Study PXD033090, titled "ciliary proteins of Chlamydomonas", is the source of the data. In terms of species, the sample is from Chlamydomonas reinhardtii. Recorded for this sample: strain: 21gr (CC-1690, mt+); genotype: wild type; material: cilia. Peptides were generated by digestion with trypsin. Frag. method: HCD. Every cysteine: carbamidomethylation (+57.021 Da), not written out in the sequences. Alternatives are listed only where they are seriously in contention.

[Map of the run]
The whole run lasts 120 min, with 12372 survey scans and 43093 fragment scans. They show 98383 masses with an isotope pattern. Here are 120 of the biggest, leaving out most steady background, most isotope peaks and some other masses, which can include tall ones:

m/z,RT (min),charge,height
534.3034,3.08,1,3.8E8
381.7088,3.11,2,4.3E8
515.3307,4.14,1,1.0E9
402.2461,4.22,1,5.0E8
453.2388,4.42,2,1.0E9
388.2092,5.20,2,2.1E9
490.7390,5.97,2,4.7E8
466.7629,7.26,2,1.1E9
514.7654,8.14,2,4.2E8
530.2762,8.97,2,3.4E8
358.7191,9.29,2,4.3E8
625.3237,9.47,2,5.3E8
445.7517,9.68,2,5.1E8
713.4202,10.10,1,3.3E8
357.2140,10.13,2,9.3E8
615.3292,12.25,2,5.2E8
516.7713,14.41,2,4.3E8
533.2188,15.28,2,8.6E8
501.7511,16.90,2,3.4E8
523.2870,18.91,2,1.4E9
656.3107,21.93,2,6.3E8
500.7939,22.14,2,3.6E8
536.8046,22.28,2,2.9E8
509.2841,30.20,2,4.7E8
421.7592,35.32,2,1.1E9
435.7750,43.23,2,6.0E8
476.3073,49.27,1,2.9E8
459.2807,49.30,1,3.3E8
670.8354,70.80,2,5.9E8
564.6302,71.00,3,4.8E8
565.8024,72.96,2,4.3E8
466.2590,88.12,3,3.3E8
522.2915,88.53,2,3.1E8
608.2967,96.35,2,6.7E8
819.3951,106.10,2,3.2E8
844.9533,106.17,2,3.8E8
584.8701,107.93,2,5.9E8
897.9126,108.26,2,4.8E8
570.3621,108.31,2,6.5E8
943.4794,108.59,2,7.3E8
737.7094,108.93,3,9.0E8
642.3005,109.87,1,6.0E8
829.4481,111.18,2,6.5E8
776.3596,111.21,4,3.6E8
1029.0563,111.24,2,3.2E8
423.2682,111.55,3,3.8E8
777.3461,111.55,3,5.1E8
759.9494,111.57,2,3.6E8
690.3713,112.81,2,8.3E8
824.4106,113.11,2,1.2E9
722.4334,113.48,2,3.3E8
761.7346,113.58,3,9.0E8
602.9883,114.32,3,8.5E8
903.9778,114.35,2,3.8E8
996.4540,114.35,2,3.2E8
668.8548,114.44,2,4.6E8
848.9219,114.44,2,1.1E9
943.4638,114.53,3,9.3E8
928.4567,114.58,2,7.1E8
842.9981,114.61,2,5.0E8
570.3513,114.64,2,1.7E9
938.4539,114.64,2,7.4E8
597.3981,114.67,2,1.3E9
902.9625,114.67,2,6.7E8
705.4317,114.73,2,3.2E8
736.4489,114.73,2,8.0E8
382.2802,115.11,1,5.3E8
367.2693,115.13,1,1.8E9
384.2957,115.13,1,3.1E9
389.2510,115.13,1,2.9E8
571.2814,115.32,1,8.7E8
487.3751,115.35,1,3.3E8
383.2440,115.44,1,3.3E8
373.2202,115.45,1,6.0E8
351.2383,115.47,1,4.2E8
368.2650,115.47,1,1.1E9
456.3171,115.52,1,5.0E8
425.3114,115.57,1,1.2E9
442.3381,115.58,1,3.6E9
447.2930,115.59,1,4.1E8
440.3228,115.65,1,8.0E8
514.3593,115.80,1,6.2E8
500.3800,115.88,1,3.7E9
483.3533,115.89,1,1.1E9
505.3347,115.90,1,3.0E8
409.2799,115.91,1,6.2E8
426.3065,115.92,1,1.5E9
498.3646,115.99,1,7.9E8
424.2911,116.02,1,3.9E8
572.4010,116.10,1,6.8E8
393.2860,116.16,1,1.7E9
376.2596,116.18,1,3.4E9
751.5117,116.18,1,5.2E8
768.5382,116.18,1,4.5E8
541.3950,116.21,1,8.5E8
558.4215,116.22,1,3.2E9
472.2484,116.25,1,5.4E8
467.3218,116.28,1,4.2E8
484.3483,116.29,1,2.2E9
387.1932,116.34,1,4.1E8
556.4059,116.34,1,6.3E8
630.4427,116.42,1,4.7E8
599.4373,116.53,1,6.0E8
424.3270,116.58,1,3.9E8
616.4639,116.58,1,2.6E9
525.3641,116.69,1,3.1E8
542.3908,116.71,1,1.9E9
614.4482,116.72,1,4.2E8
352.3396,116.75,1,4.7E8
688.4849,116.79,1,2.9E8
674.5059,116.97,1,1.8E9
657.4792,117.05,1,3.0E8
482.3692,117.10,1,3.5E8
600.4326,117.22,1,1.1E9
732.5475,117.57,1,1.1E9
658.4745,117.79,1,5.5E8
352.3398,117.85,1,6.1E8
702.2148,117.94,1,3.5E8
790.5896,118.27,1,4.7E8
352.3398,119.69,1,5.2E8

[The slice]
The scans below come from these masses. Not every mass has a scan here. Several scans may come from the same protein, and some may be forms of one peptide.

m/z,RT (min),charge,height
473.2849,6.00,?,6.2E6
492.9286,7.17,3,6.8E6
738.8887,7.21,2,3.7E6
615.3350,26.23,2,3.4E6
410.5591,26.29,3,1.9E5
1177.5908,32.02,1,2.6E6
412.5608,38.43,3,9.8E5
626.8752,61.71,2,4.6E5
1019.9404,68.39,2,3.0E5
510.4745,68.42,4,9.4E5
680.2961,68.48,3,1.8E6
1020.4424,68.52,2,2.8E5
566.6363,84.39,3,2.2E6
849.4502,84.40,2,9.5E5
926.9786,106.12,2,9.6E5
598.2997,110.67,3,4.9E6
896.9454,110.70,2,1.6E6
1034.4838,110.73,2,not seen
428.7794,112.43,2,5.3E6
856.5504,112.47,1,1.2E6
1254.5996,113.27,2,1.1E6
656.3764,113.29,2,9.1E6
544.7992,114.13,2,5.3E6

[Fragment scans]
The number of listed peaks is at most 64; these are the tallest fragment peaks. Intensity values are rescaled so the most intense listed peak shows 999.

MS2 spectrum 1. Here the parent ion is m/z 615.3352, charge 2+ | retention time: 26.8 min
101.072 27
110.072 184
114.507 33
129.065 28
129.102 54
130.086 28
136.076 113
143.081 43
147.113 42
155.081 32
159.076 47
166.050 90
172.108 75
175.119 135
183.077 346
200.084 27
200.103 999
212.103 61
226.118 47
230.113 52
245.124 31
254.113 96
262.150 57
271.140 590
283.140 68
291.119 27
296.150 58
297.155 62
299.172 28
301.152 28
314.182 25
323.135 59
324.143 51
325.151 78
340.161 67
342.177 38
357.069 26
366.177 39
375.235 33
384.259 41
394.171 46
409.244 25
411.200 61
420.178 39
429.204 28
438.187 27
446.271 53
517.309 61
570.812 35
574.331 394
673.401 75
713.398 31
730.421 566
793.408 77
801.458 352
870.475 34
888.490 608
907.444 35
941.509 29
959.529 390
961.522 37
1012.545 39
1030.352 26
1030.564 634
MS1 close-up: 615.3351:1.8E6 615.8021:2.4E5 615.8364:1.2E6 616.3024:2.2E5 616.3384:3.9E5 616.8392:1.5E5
Candidate sequences:
1. AQAASAGVGAALSR	0.99
Source protein: Uncharacterized protein (CHLRE_17g718750v5, A0A2K3CQ70)
Peak annotations: y1 175.12; y2 262.15; y3 375.24; y4 446.27; y5 517.31; y6 574.33; y7 673.40; y8 730.42; y9 801.46; y10 888.49; y11 959.53; y12 1030.56; b2 200.10; b3 271.14; b4 342.18; b5 429.20; y2-NH3 245.12; y8-NH3 713.40; y10-H2O 870.48; y11-H2O 941.51; y12-H2O 1012.55; y13-H2O++ 570.81; b2-NH3 183.08; b3-NH3 254.11; b4-NH3 325.15; b5-H2O 411.20; a2 172.11; a4 314.18; int. AG 129.07; int. AA 143.08; int. AS 159.08; int. AAS-H2O 212.10; int. AAS 230.11; int. VGAA 299.17; int. AASA 301.15; immonium Q 101.07

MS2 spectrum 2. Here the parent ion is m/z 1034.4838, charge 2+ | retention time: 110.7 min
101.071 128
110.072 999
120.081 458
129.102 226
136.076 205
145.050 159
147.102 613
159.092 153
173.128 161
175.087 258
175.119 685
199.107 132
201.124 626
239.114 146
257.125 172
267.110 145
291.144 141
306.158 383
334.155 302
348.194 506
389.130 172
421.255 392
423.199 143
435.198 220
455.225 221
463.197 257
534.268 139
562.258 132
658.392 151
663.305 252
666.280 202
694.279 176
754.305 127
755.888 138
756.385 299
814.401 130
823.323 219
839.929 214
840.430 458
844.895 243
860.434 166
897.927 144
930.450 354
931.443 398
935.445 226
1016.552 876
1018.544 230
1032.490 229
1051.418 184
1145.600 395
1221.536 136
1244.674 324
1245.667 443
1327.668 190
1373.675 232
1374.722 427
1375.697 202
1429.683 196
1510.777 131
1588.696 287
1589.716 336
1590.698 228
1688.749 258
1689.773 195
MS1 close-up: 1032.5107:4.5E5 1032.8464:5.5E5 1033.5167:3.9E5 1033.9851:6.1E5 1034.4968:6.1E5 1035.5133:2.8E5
Candidate sequences:
1. SDADPAHEVEPAQLADFVR picked at isotope +1	0.70
2. none of these	0.30
Source protein: Uncharacterized protein (CHLRE_17g718750v5, A0A2K3CQ70), if the peptide is right
Peak annotations: y1 175.12; y3 421.26; y9 1016.55; y10 1145.60; y11 1244.67; y13 1510.78; y13++ 755.89; y15++ 839.93; b4 389.13; b7 694.28; b8 823.32; b10 1051.42; a7 666.28; int. PAH 306.16; int. PAHE 435.20; int. PAHEV 534.27; immonium Q 101.07; immonium H 110.07; immonium F 120.08; y13++ iso1 756.39; y15++ iso1 840.43; y11 iso1 1245.67

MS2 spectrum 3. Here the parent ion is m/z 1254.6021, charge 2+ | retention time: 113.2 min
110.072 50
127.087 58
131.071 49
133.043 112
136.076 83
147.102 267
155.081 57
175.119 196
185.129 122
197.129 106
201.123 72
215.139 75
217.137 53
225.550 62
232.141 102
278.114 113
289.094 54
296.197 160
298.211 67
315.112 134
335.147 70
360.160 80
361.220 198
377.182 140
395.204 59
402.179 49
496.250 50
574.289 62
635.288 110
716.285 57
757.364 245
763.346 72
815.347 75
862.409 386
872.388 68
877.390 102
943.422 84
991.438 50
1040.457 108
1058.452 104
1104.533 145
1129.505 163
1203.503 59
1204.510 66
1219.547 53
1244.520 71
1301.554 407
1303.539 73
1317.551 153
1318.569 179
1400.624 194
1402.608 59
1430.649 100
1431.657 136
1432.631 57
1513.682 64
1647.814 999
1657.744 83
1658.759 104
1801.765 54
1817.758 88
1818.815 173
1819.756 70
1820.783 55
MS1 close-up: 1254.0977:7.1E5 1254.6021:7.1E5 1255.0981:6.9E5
Candidate sequences:
1. ITVYNVCGGIINYYNQGGSVCR picked at isotope +1	0.98
Source protein: Uncharacterized protein (CHLRE_17g718750v5, A0A2K3CQ70)
Peak annotations: y1 175.12; y2 335.15; y6 635.29; y7 763.35; y8 877.39; y9 1040.46; y10 1203.50; y11 1317.55; y12 1430.65; y15 1657.74; y16 1817.76; b2 215.14; b2-H2O 197.13; b3-H2O 296.20; b5-NH3 574.29; immonium C(cam) 133.04; immonium Y 136.08; y10 iso1 1204.51; y12 iso1 1431.66; y15 iso1 1658.76

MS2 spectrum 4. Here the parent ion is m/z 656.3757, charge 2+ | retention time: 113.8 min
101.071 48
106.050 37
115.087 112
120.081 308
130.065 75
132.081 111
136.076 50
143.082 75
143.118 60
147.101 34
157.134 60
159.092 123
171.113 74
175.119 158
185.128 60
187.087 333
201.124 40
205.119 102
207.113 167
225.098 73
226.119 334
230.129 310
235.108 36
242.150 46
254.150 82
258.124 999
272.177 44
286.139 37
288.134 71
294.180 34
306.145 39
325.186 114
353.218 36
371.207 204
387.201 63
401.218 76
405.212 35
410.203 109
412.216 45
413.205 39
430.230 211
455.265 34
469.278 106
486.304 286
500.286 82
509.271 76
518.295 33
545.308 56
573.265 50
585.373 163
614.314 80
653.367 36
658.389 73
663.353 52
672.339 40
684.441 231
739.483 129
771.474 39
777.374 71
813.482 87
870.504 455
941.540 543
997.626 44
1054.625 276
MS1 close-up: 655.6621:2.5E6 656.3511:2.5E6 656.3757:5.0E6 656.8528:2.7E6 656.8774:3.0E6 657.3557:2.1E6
Candidate sequences:
1. AWLAGEVVPTLR	0.99
Source protein: Uncharacterized protein (CHLRE_17g718750v5, A0A2K3CQ70)
Peak annotations: y1 175.12; y4 486.30; y5 585.37; y6 684.44; y7 813.48; y8 870.50; y9 941.54; y10 1054.63; b2 258.12; b3 371.21; y4-NH3 469.28; a2 230.13; int. LA-CO 157.13; int. LA 185.13; int. LAG 242.15; int. GEV 286.14; immonium W 159.09

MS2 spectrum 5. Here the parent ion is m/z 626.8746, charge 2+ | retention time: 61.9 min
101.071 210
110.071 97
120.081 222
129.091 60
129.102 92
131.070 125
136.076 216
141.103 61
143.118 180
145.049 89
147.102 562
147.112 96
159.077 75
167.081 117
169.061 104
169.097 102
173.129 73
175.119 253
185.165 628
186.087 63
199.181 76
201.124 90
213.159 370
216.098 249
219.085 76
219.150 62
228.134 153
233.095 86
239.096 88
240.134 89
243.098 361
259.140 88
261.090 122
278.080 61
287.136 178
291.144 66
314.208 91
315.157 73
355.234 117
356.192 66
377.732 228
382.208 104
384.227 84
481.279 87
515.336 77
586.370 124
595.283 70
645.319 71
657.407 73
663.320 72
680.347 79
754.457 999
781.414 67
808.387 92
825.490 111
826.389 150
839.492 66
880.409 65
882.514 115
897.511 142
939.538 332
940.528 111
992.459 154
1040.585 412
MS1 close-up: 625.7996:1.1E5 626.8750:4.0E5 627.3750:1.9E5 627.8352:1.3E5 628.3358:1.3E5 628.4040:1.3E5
Candidate sequences:
1. VLTGGAPAAAAVVR	0.99
Source protein: Uncharacterized protein (CHLRE_17g718750v5, A0A2K3CQ70)
Peak annotations: y1 175.12; y5 515.34; y6 586.37; y7 657.41; y8 754.46; y8++ 377.73; y9 825.49; y10 882.51; y11 939.54; y12 1040.59; b2 213.16; b3 314.21; b6-H2O 481.28; a2 185.17; int. GGA 186.09; int. TGG 216.10; int. APA 240.13; int. TGGA 287.14; int. PAAAA 382.21

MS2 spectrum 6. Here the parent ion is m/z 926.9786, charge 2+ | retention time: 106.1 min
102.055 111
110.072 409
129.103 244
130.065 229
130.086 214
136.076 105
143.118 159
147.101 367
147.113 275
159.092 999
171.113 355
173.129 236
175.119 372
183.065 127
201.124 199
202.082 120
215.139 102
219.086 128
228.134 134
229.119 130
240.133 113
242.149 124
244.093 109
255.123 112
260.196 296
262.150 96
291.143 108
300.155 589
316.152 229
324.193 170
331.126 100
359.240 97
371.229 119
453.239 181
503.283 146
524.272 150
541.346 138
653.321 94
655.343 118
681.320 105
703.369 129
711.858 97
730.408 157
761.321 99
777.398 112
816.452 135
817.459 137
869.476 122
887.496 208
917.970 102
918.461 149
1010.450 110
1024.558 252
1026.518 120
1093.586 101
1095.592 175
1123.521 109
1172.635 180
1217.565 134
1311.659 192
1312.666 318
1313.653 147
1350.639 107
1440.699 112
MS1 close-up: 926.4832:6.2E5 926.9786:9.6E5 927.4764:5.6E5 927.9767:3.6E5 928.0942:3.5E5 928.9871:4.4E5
Candidate sequences:
1. SLDLDHSNQLNLNELK	0.99
Source protein: Uncharacterized protein (CHLRE_17g718750v5, A0A2K3CQ70)
Peak annotations: y1 147.11; y2 260.20; y4 503.28; y6 730.41; y10 1172.64; y11++ 655.34; b2 201.12; b3 316.15; b6 681.32; b9 1010.45; b10 1123.52; b12 1350.64; y1-H2O 129.10; y1-NH3 130.09; y3-H2O 371.23; a2 173.13; a6 653.32; parent-H2O++ 917.97; parent-NH3++ 918.46; immonium E 102.06; immonium H 110.07
Apparently also in the isolation window: VAELQSEAHALSQELAR (2+), giving b2 171.11; y1 175.12; b3 300.16; y3 359.24; y6 703.37; y7 816.45; y8 887.50; y9 1024.56; y10 1095.59; y12 1311.66

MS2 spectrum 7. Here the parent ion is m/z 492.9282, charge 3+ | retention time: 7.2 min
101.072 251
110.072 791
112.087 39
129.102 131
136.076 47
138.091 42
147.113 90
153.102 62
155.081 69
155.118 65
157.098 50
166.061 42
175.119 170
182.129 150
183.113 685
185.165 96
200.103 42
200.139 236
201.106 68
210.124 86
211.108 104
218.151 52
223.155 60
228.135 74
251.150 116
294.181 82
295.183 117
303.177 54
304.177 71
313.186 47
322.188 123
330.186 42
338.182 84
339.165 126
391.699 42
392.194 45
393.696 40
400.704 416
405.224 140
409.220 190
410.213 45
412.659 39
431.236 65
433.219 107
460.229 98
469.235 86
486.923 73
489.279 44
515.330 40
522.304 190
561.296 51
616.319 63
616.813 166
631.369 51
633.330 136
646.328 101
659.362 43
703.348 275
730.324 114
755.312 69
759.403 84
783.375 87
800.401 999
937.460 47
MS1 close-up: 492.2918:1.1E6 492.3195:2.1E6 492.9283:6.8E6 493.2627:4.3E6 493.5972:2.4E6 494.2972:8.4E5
Candidate sequences:
1. QVQALHPGSQQQR	0.99
Source protein: Uncharacterized protein (CHLRE_17g718750v5, A0A2K3CQ70)
Peak annotations: y1 175.12; y2 303.18; y3 431.24; y5 646.33; y6 703.35; y7 800.40; y7++ 400.70; y8 937.46; y8++ 469.24; y10++ 561.30; b2 228.14; y7-NH3 783.38; y7-H2O++ 391.70; y7-NH3++ 392.19; y8-H2O++ 460.23; y11-H2O++ 616.32; y11-NH3++ 616.81; b2-H2O 210.12; b2-NH3 211.11; b3-H2O 338.18; b3-NH3 339.17; b4-H2O 409.22; b5-H2O 522.30; b6-H2O 659.36; b6-H2O++ 330.19; a1 101.07; a2 200.14; parent-H2O+++ 486.92; int. PG 155.08; int. QA 200.10; int. LH-CO 223.16; int. LH 251.15; int. QAL 313.19; int. ALH 322.19; int. LHPG 405.22; immonium H 110.07; immonium R-NH3 112.09

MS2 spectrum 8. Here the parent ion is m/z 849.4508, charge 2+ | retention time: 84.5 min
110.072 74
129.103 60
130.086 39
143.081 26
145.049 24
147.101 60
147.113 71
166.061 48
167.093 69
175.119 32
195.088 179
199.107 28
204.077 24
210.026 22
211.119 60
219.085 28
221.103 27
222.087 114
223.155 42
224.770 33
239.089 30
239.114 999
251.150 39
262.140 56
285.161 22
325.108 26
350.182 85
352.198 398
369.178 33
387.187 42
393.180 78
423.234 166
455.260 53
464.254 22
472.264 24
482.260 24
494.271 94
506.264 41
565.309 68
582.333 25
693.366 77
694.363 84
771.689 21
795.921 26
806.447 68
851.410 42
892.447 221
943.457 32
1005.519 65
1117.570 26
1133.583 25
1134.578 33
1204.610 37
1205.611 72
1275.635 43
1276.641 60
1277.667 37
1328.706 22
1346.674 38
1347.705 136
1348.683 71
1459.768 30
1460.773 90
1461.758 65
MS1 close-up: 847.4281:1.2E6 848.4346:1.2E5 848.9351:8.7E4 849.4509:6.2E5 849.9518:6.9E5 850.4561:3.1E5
Candidate sequences:
1. THIAAAQLPTSTIMDK	0.99
Source protein: Uncharacterized protein (CHLRE_17g718750v5, A0A2K3CQ70)
Peak annotations: y1 147.11; y2 262.14; y3 393.18; y4 506.26; y8 892.45; y9 1005.52; y10 1133.58; y11 1204.61; y14 1459.77; b2 239.11; b3 352.20; b4 423.23; b5 494.27; b6 565.31; b7 693.37; b8 806.45; y1-H2O 129.10; y1-NH3 130.09; b2-H2O 221.10; a2 211.12; int. AA 143.08; int. PT 199.11; int. HI-CO 223.16; int. HI 251.15; int. PTST 387.19; immonium H 110.07; y10 iso1 1134.58

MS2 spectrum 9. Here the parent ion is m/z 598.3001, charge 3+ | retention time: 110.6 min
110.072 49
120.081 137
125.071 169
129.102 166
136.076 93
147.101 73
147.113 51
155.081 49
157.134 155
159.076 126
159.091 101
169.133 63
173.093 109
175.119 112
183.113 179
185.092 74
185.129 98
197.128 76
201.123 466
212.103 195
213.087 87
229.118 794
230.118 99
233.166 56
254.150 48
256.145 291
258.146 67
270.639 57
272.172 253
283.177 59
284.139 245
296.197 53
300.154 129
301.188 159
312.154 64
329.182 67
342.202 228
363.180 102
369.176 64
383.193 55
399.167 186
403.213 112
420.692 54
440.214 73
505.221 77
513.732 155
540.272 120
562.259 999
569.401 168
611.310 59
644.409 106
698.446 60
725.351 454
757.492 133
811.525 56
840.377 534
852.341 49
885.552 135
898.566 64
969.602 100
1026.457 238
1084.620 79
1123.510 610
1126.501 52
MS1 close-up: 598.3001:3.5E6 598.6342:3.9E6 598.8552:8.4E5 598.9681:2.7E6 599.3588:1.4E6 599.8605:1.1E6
Candidate sequences:
1. LDLATGVPWDGGAHMPR	0.99
Source protein: Uncharacterized protein (CHLRE_17g718750v5, A0A2K3CQ70)
Peak annotations: y1 175.12; y2 272.17; y3 403.21; y4 540.27; y4++ 270.64; y5 611.31; y7 725.35; y7++ 363.18; y8 840.38; y8++ 420.69; y9 1026.46; y9++ 513.73; y10 1123.51; y10++ 562.26; b2 229.12; b3 342.20; y9-NH3++ 505.22; a2 201.12; int. AT-H2O 155.08; int. LA-CO 157.13; int. TG 159.08; int. VP-CO 169.13; int. AT 173.09; int. LA 185.13; int. VP 197.13; int. GVP 254.15; int. PW-CO 256.15; int. TGV 258.15; int. PW 284.14; int. DLA 300.15; int. ATGV 329.18; int. PWD 399.17; immonium H 110.07; immonium W 159.09

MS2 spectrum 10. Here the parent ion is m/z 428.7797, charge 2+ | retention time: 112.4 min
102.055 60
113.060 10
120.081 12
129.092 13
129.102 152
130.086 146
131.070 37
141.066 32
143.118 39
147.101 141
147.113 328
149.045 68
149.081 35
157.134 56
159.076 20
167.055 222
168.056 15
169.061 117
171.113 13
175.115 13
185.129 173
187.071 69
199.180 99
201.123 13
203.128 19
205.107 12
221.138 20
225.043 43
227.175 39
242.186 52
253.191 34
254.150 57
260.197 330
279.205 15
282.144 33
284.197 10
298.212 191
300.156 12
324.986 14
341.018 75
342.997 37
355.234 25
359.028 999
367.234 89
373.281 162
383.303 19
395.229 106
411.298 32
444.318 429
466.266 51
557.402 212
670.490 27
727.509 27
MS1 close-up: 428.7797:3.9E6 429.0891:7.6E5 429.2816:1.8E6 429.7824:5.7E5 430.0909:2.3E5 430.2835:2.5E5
Candidate sequences:
1. EGLLALLK	0.99
Source protein: Uncharacterized protein (CHLRE_17g718750v5, A0A2K3CQ70)
Peak annotations: y1 147.11; y2 260.20; y3 373.28; y4 444.32; y5 557.40; y5++ 279.21; y6 670.49; y7 727.51; b2 187.07; b3 300.16; y1-H2O 129.10; y1-NH3 130.09; y2-H2O 242.19; b2-H2O 169.06; b3-H2O 282.14; b4-H2O 395.23; b5-H2O 466.27; a1 102.06; a2 159.08; int. GL-CO 143.12; int. LA-CO 157.13; int. GL 171.11; int. LA 185.13; int. LL-CO 199.18; int. LL 227.18; int. GLL 284.20; int. LLA 298.21; int. GLLA 355.23; int. LLAL 411.30

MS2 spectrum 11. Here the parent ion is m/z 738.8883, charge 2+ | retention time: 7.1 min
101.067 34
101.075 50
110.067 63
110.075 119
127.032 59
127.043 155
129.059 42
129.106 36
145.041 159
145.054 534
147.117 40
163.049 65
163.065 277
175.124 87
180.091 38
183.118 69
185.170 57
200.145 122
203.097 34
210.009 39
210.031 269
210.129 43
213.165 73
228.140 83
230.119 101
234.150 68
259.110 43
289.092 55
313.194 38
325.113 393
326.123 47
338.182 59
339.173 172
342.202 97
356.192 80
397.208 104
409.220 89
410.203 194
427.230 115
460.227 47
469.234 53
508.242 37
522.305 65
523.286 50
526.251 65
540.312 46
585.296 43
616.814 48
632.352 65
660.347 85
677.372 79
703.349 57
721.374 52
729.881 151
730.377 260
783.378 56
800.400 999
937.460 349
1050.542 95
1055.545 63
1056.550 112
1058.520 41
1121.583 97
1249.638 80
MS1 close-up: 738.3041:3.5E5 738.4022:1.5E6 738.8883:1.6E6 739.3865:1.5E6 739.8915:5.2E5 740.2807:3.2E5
Same neutral mass as scan 7, in a different charge state and at about the same time. Recurring here: that scan's y6, y7, y8 and y8++.
Candidate sequences:
1. QVQALHPGSQQQR	0.99
Source protein: Uncharacterized protein (CHLRE_17g718750v5, A0A2K3CQ70)
Peak annotations: y6 703.35; y7 800.40; y8 937.46; y8++ 469.23; y9 1050.54; y10 1121.58; y11 1249.64; b3 356.19; b4 427.23; b5 540.31; b6 677.37; y7-NH3 783.38; y8-H2O++ 460.23; y11-NH3++ 616.81; b3-H2O 338.18; b4-H2O 409.22; b4-NH3 410.20; b5-H2O 522.31; b5-NH3 523.29; b6-NH3 660.35; parent-H2O++ 729.88; parent-NH3++ 730.38

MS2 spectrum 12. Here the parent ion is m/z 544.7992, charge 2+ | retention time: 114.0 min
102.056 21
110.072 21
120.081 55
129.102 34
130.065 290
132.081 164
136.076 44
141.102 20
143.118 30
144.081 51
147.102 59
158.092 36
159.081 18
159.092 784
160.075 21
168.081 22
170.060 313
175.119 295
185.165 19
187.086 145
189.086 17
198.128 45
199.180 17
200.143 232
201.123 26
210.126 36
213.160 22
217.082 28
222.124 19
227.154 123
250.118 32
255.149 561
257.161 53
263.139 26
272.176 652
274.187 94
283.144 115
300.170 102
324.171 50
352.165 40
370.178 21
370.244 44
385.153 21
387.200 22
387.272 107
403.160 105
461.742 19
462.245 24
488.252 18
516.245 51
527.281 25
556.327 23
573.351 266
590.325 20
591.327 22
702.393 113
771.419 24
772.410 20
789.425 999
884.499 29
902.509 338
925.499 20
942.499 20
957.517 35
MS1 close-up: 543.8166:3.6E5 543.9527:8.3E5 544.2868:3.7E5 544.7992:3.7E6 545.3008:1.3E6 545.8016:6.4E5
Candidate sequences:
1. WLSEWLVR	0.99
Source protein: Uncharacterized protein (CHLRE_17g718750v5, A0A2K3CQ70)
Peak annotations: y1 175.12; y2 274.19; y3 387.27; y4 573.35; y5 702.39; y6 789.43; y7 902.51; b2 300.17; b3 387.20; b4 516.25; y1-NH3 158.09; y2-NH3 257.16; y3-NH3 370.24; y4-NH3 556.33; y6-H2O 771.42; y7-H2O 884.50; a2 272.18; a4 488.25; int. LV-CO 185.17; int. SE-CO 189.09; int. LS 201.12; int. LV 213.16; int. SE 217.08; int. SEW-H2O 385.15; int. SEW 403.16; immonium E 102.06; immonium W 159.09

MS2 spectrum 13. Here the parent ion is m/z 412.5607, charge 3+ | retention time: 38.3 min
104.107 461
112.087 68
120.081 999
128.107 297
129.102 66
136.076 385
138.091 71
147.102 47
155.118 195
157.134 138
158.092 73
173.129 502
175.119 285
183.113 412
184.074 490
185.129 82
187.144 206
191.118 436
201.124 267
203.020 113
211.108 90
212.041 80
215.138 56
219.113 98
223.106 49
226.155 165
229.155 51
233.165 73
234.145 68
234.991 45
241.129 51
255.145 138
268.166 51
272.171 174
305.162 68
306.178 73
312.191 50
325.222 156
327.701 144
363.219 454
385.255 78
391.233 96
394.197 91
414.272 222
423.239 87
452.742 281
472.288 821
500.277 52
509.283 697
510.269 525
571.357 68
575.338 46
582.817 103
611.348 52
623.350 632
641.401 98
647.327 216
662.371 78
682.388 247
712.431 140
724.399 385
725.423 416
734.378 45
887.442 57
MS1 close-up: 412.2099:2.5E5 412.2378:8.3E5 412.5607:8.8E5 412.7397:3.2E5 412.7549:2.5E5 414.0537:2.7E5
Candidate sequences:
1. AFITRPNNFR	0.95
Source protein: Uncharacterized protein (CHLRE_17g718750v5, A0A2K3CQ70)
Peak annotations: y1 175.12; y5 647.33; y7++ 452.74; y8++ 509.28; y9++ 582.82; b2 219.11; y1-NH3 158.09; y2-NH3 305.16; y7-NH3 887.44; y8-H2O++ 500.28; a2 191.12; immonium R-NH3 112.09; immonium F 120.08
Apparently also in the isolation window: VTLSTFR (2+), giving b2 201.12; y3 423.24; y4 510.27; y5 623.35; y6 724.40

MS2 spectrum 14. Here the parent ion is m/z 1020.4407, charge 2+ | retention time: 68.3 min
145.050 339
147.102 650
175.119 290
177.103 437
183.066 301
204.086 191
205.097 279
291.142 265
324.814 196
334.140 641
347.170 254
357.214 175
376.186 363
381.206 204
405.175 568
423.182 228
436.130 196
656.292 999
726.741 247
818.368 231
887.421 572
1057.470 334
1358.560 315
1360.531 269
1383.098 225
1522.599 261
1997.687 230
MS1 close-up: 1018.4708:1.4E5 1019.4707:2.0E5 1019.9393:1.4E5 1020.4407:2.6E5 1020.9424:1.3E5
Candidate sequences:
1. GFEALYEGDYTHPHSCR picked at isotope +1	0.90
Source protein: Uncharacterized protein (CHLRE_17g718750v5, A0A2K3CQ70)
Peak annotations: y1 175.12; y5 656.29; y8 1057.47; y11 1358.56; b2 205.10; b3 334.14; b4 405.18; a2 177.10

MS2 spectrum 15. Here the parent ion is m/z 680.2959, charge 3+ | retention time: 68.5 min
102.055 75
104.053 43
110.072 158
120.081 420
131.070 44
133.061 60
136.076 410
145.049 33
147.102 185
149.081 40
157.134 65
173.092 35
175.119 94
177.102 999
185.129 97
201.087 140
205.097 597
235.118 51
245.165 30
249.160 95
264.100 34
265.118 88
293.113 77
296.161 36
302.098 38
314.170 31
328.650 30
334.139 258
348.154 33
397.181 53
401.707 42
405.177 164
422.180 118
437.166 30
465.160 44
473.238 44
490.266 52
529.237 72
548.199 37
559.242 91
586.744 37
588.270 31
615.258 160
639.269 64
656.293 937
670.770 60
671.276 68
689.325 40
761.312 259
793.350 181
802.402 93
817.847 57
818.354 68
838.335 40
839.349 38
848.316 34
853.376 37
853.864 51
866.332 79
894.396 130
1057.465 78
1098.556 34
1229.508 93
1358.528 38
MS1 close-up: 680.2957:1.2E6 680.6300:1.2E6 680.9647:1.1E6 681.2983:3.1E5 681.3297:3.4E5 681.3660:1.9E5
Candidate sequences:
1. GFEALYEGDYTHPHSCR	0.99
Source protein: Uncharacterized protein (CHLRE_17g718750v5, A0A2K3CQ70)
Peak annotations: y1 175.12; y3 422.18; y4 559.24; y5 656.29; y5++ 328.65; y6 793.35; y6++ 397.18; y7 894.40; y8 1057.47; y8++ 529.24; y9++ 586.74; y10 1229.51; y10++ 615.26; y12++ 761.31; y13++ 817.85; y14++ 853.38; b2 205.10; b3 334.14; b4 405.18; y5-NH3 639.27; y11-H2O++ 670.77; y11-NH3++ 671.28; a2 177.10; int. AL-CO 157.13; int. EA-CO 173.09; int. AL 185.13; int. EA 201.09; int. HP 235.12; int. YT 265.12; int. YE 293.11; int. EAL-H2O 296.16; int. EGD 302.10; int. EAL 314.17; int. FEA 348.15; int. GDYT 437.17; int. YEGD 465.16; immonium E 102.06; immonium H 110.07; immonium F 120.08; immonium Y 136.08; y13++ iso1 818.35

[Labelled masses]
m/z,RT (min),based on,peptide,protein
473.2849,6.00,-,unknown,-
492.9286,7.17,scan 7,QVQALHPGSQQQR,Uncharacterized protein (A0A2K3CQ70)
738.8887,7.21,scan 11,QVQALHPGSQQQR,Uncharacterized protein (A0A2K3CQ70)
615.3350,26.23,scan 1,AQAASAGVGAALSR,Uncharacterized protein (A0A2K3CQ70)
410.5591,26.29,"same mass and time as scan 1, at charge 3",AQAASAGVGAALSR,Uncharacterized protein (A0A2K3CQ70)
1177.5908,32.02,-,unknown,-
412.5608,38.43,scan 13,AFITRPNNFR,Uncharacterized protein (A0A2K3CQ70)
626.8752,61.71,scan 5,VLTGGAPAAAAVVR,Uncharacterized protein (A0A2K3CQ70)
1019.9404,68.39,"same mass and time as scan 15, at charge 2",GFEALYEGDYTHPHSCR,Uncharacterized protein (A0A2K3CQ70)
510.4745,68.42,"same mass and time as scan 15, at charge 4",GFEALYEGDYTHPHSCR,Uncharacterized protein (A0A2K3CQ70)
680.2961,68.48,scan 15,GFEALYEGDYTHPHSCR,Uncharacterized protein (A0A2K3CQ70)
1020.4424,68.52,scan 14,GFEALYEGDYTHPHSCR picked at isotope +1,Uncharacterized protein (A0A2K3CQ70)
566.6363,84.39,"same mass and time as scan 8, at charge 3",THIAAAQLPTSTIMDK,Uncharacterized protein (A0A2K3CQ70)
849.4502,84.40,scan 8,THIAAAQLPTSTIMDK,Uncharacterized protein (A0A2K3CQ70)
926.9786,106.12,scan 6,SLDLDHSNQLNLNELK,Uncharacterized protein (A0A2K3CQ70)
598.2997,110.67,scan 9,LDLATGVPWDGGAHMPR,Uncharacterized protein (A0A2K3CQ70)
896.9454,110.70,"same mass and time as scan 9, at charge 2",LDLATGVPWDGGAHMPR,Uncharacterized protein (A0A2K3CQ70)
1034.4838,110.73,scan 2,SDADPAHEVEPAQLADFVR picked at isotope +1 (uncertain),"Uncharacterized protein (A0A2K3CQ70), if the peptide is right"
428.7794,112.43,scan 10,EGLLALLK,Uncharacterized protein (A0A2K3CQ70)
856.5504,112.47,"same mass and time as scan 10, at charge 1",EGLLALLK,Uncharacterized protein (A0A2K3CQ70)
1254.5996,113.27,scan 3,ITVYNVCGGIINYYNQGGSVCR picked at isotope +1,Uncharacterized protein (A0A2K3CQ70)
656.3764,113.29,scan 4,AWLAGEVVPTLR,Uncharacterized protein (A0A2K3CQ70)
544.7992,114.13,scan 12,WLSEWLVR,Uncharacterized protein (A0A2K3CQ70)

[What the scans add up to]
- Scans 1, 3, 4, 5, 6, 7, 8, 9, 10, 11, 12, 13, 14 and 15: 12 peptides of Uncharacterized protein (CHLRE_17g718750v5, A0A2K3CQ70). These scans cover residues 88-101, 188-224, 231-247, 257-264, 411-426, 512-527, 569-582, 624-645 and 651-673 of its 673 residues. Scan 2 may belong here too.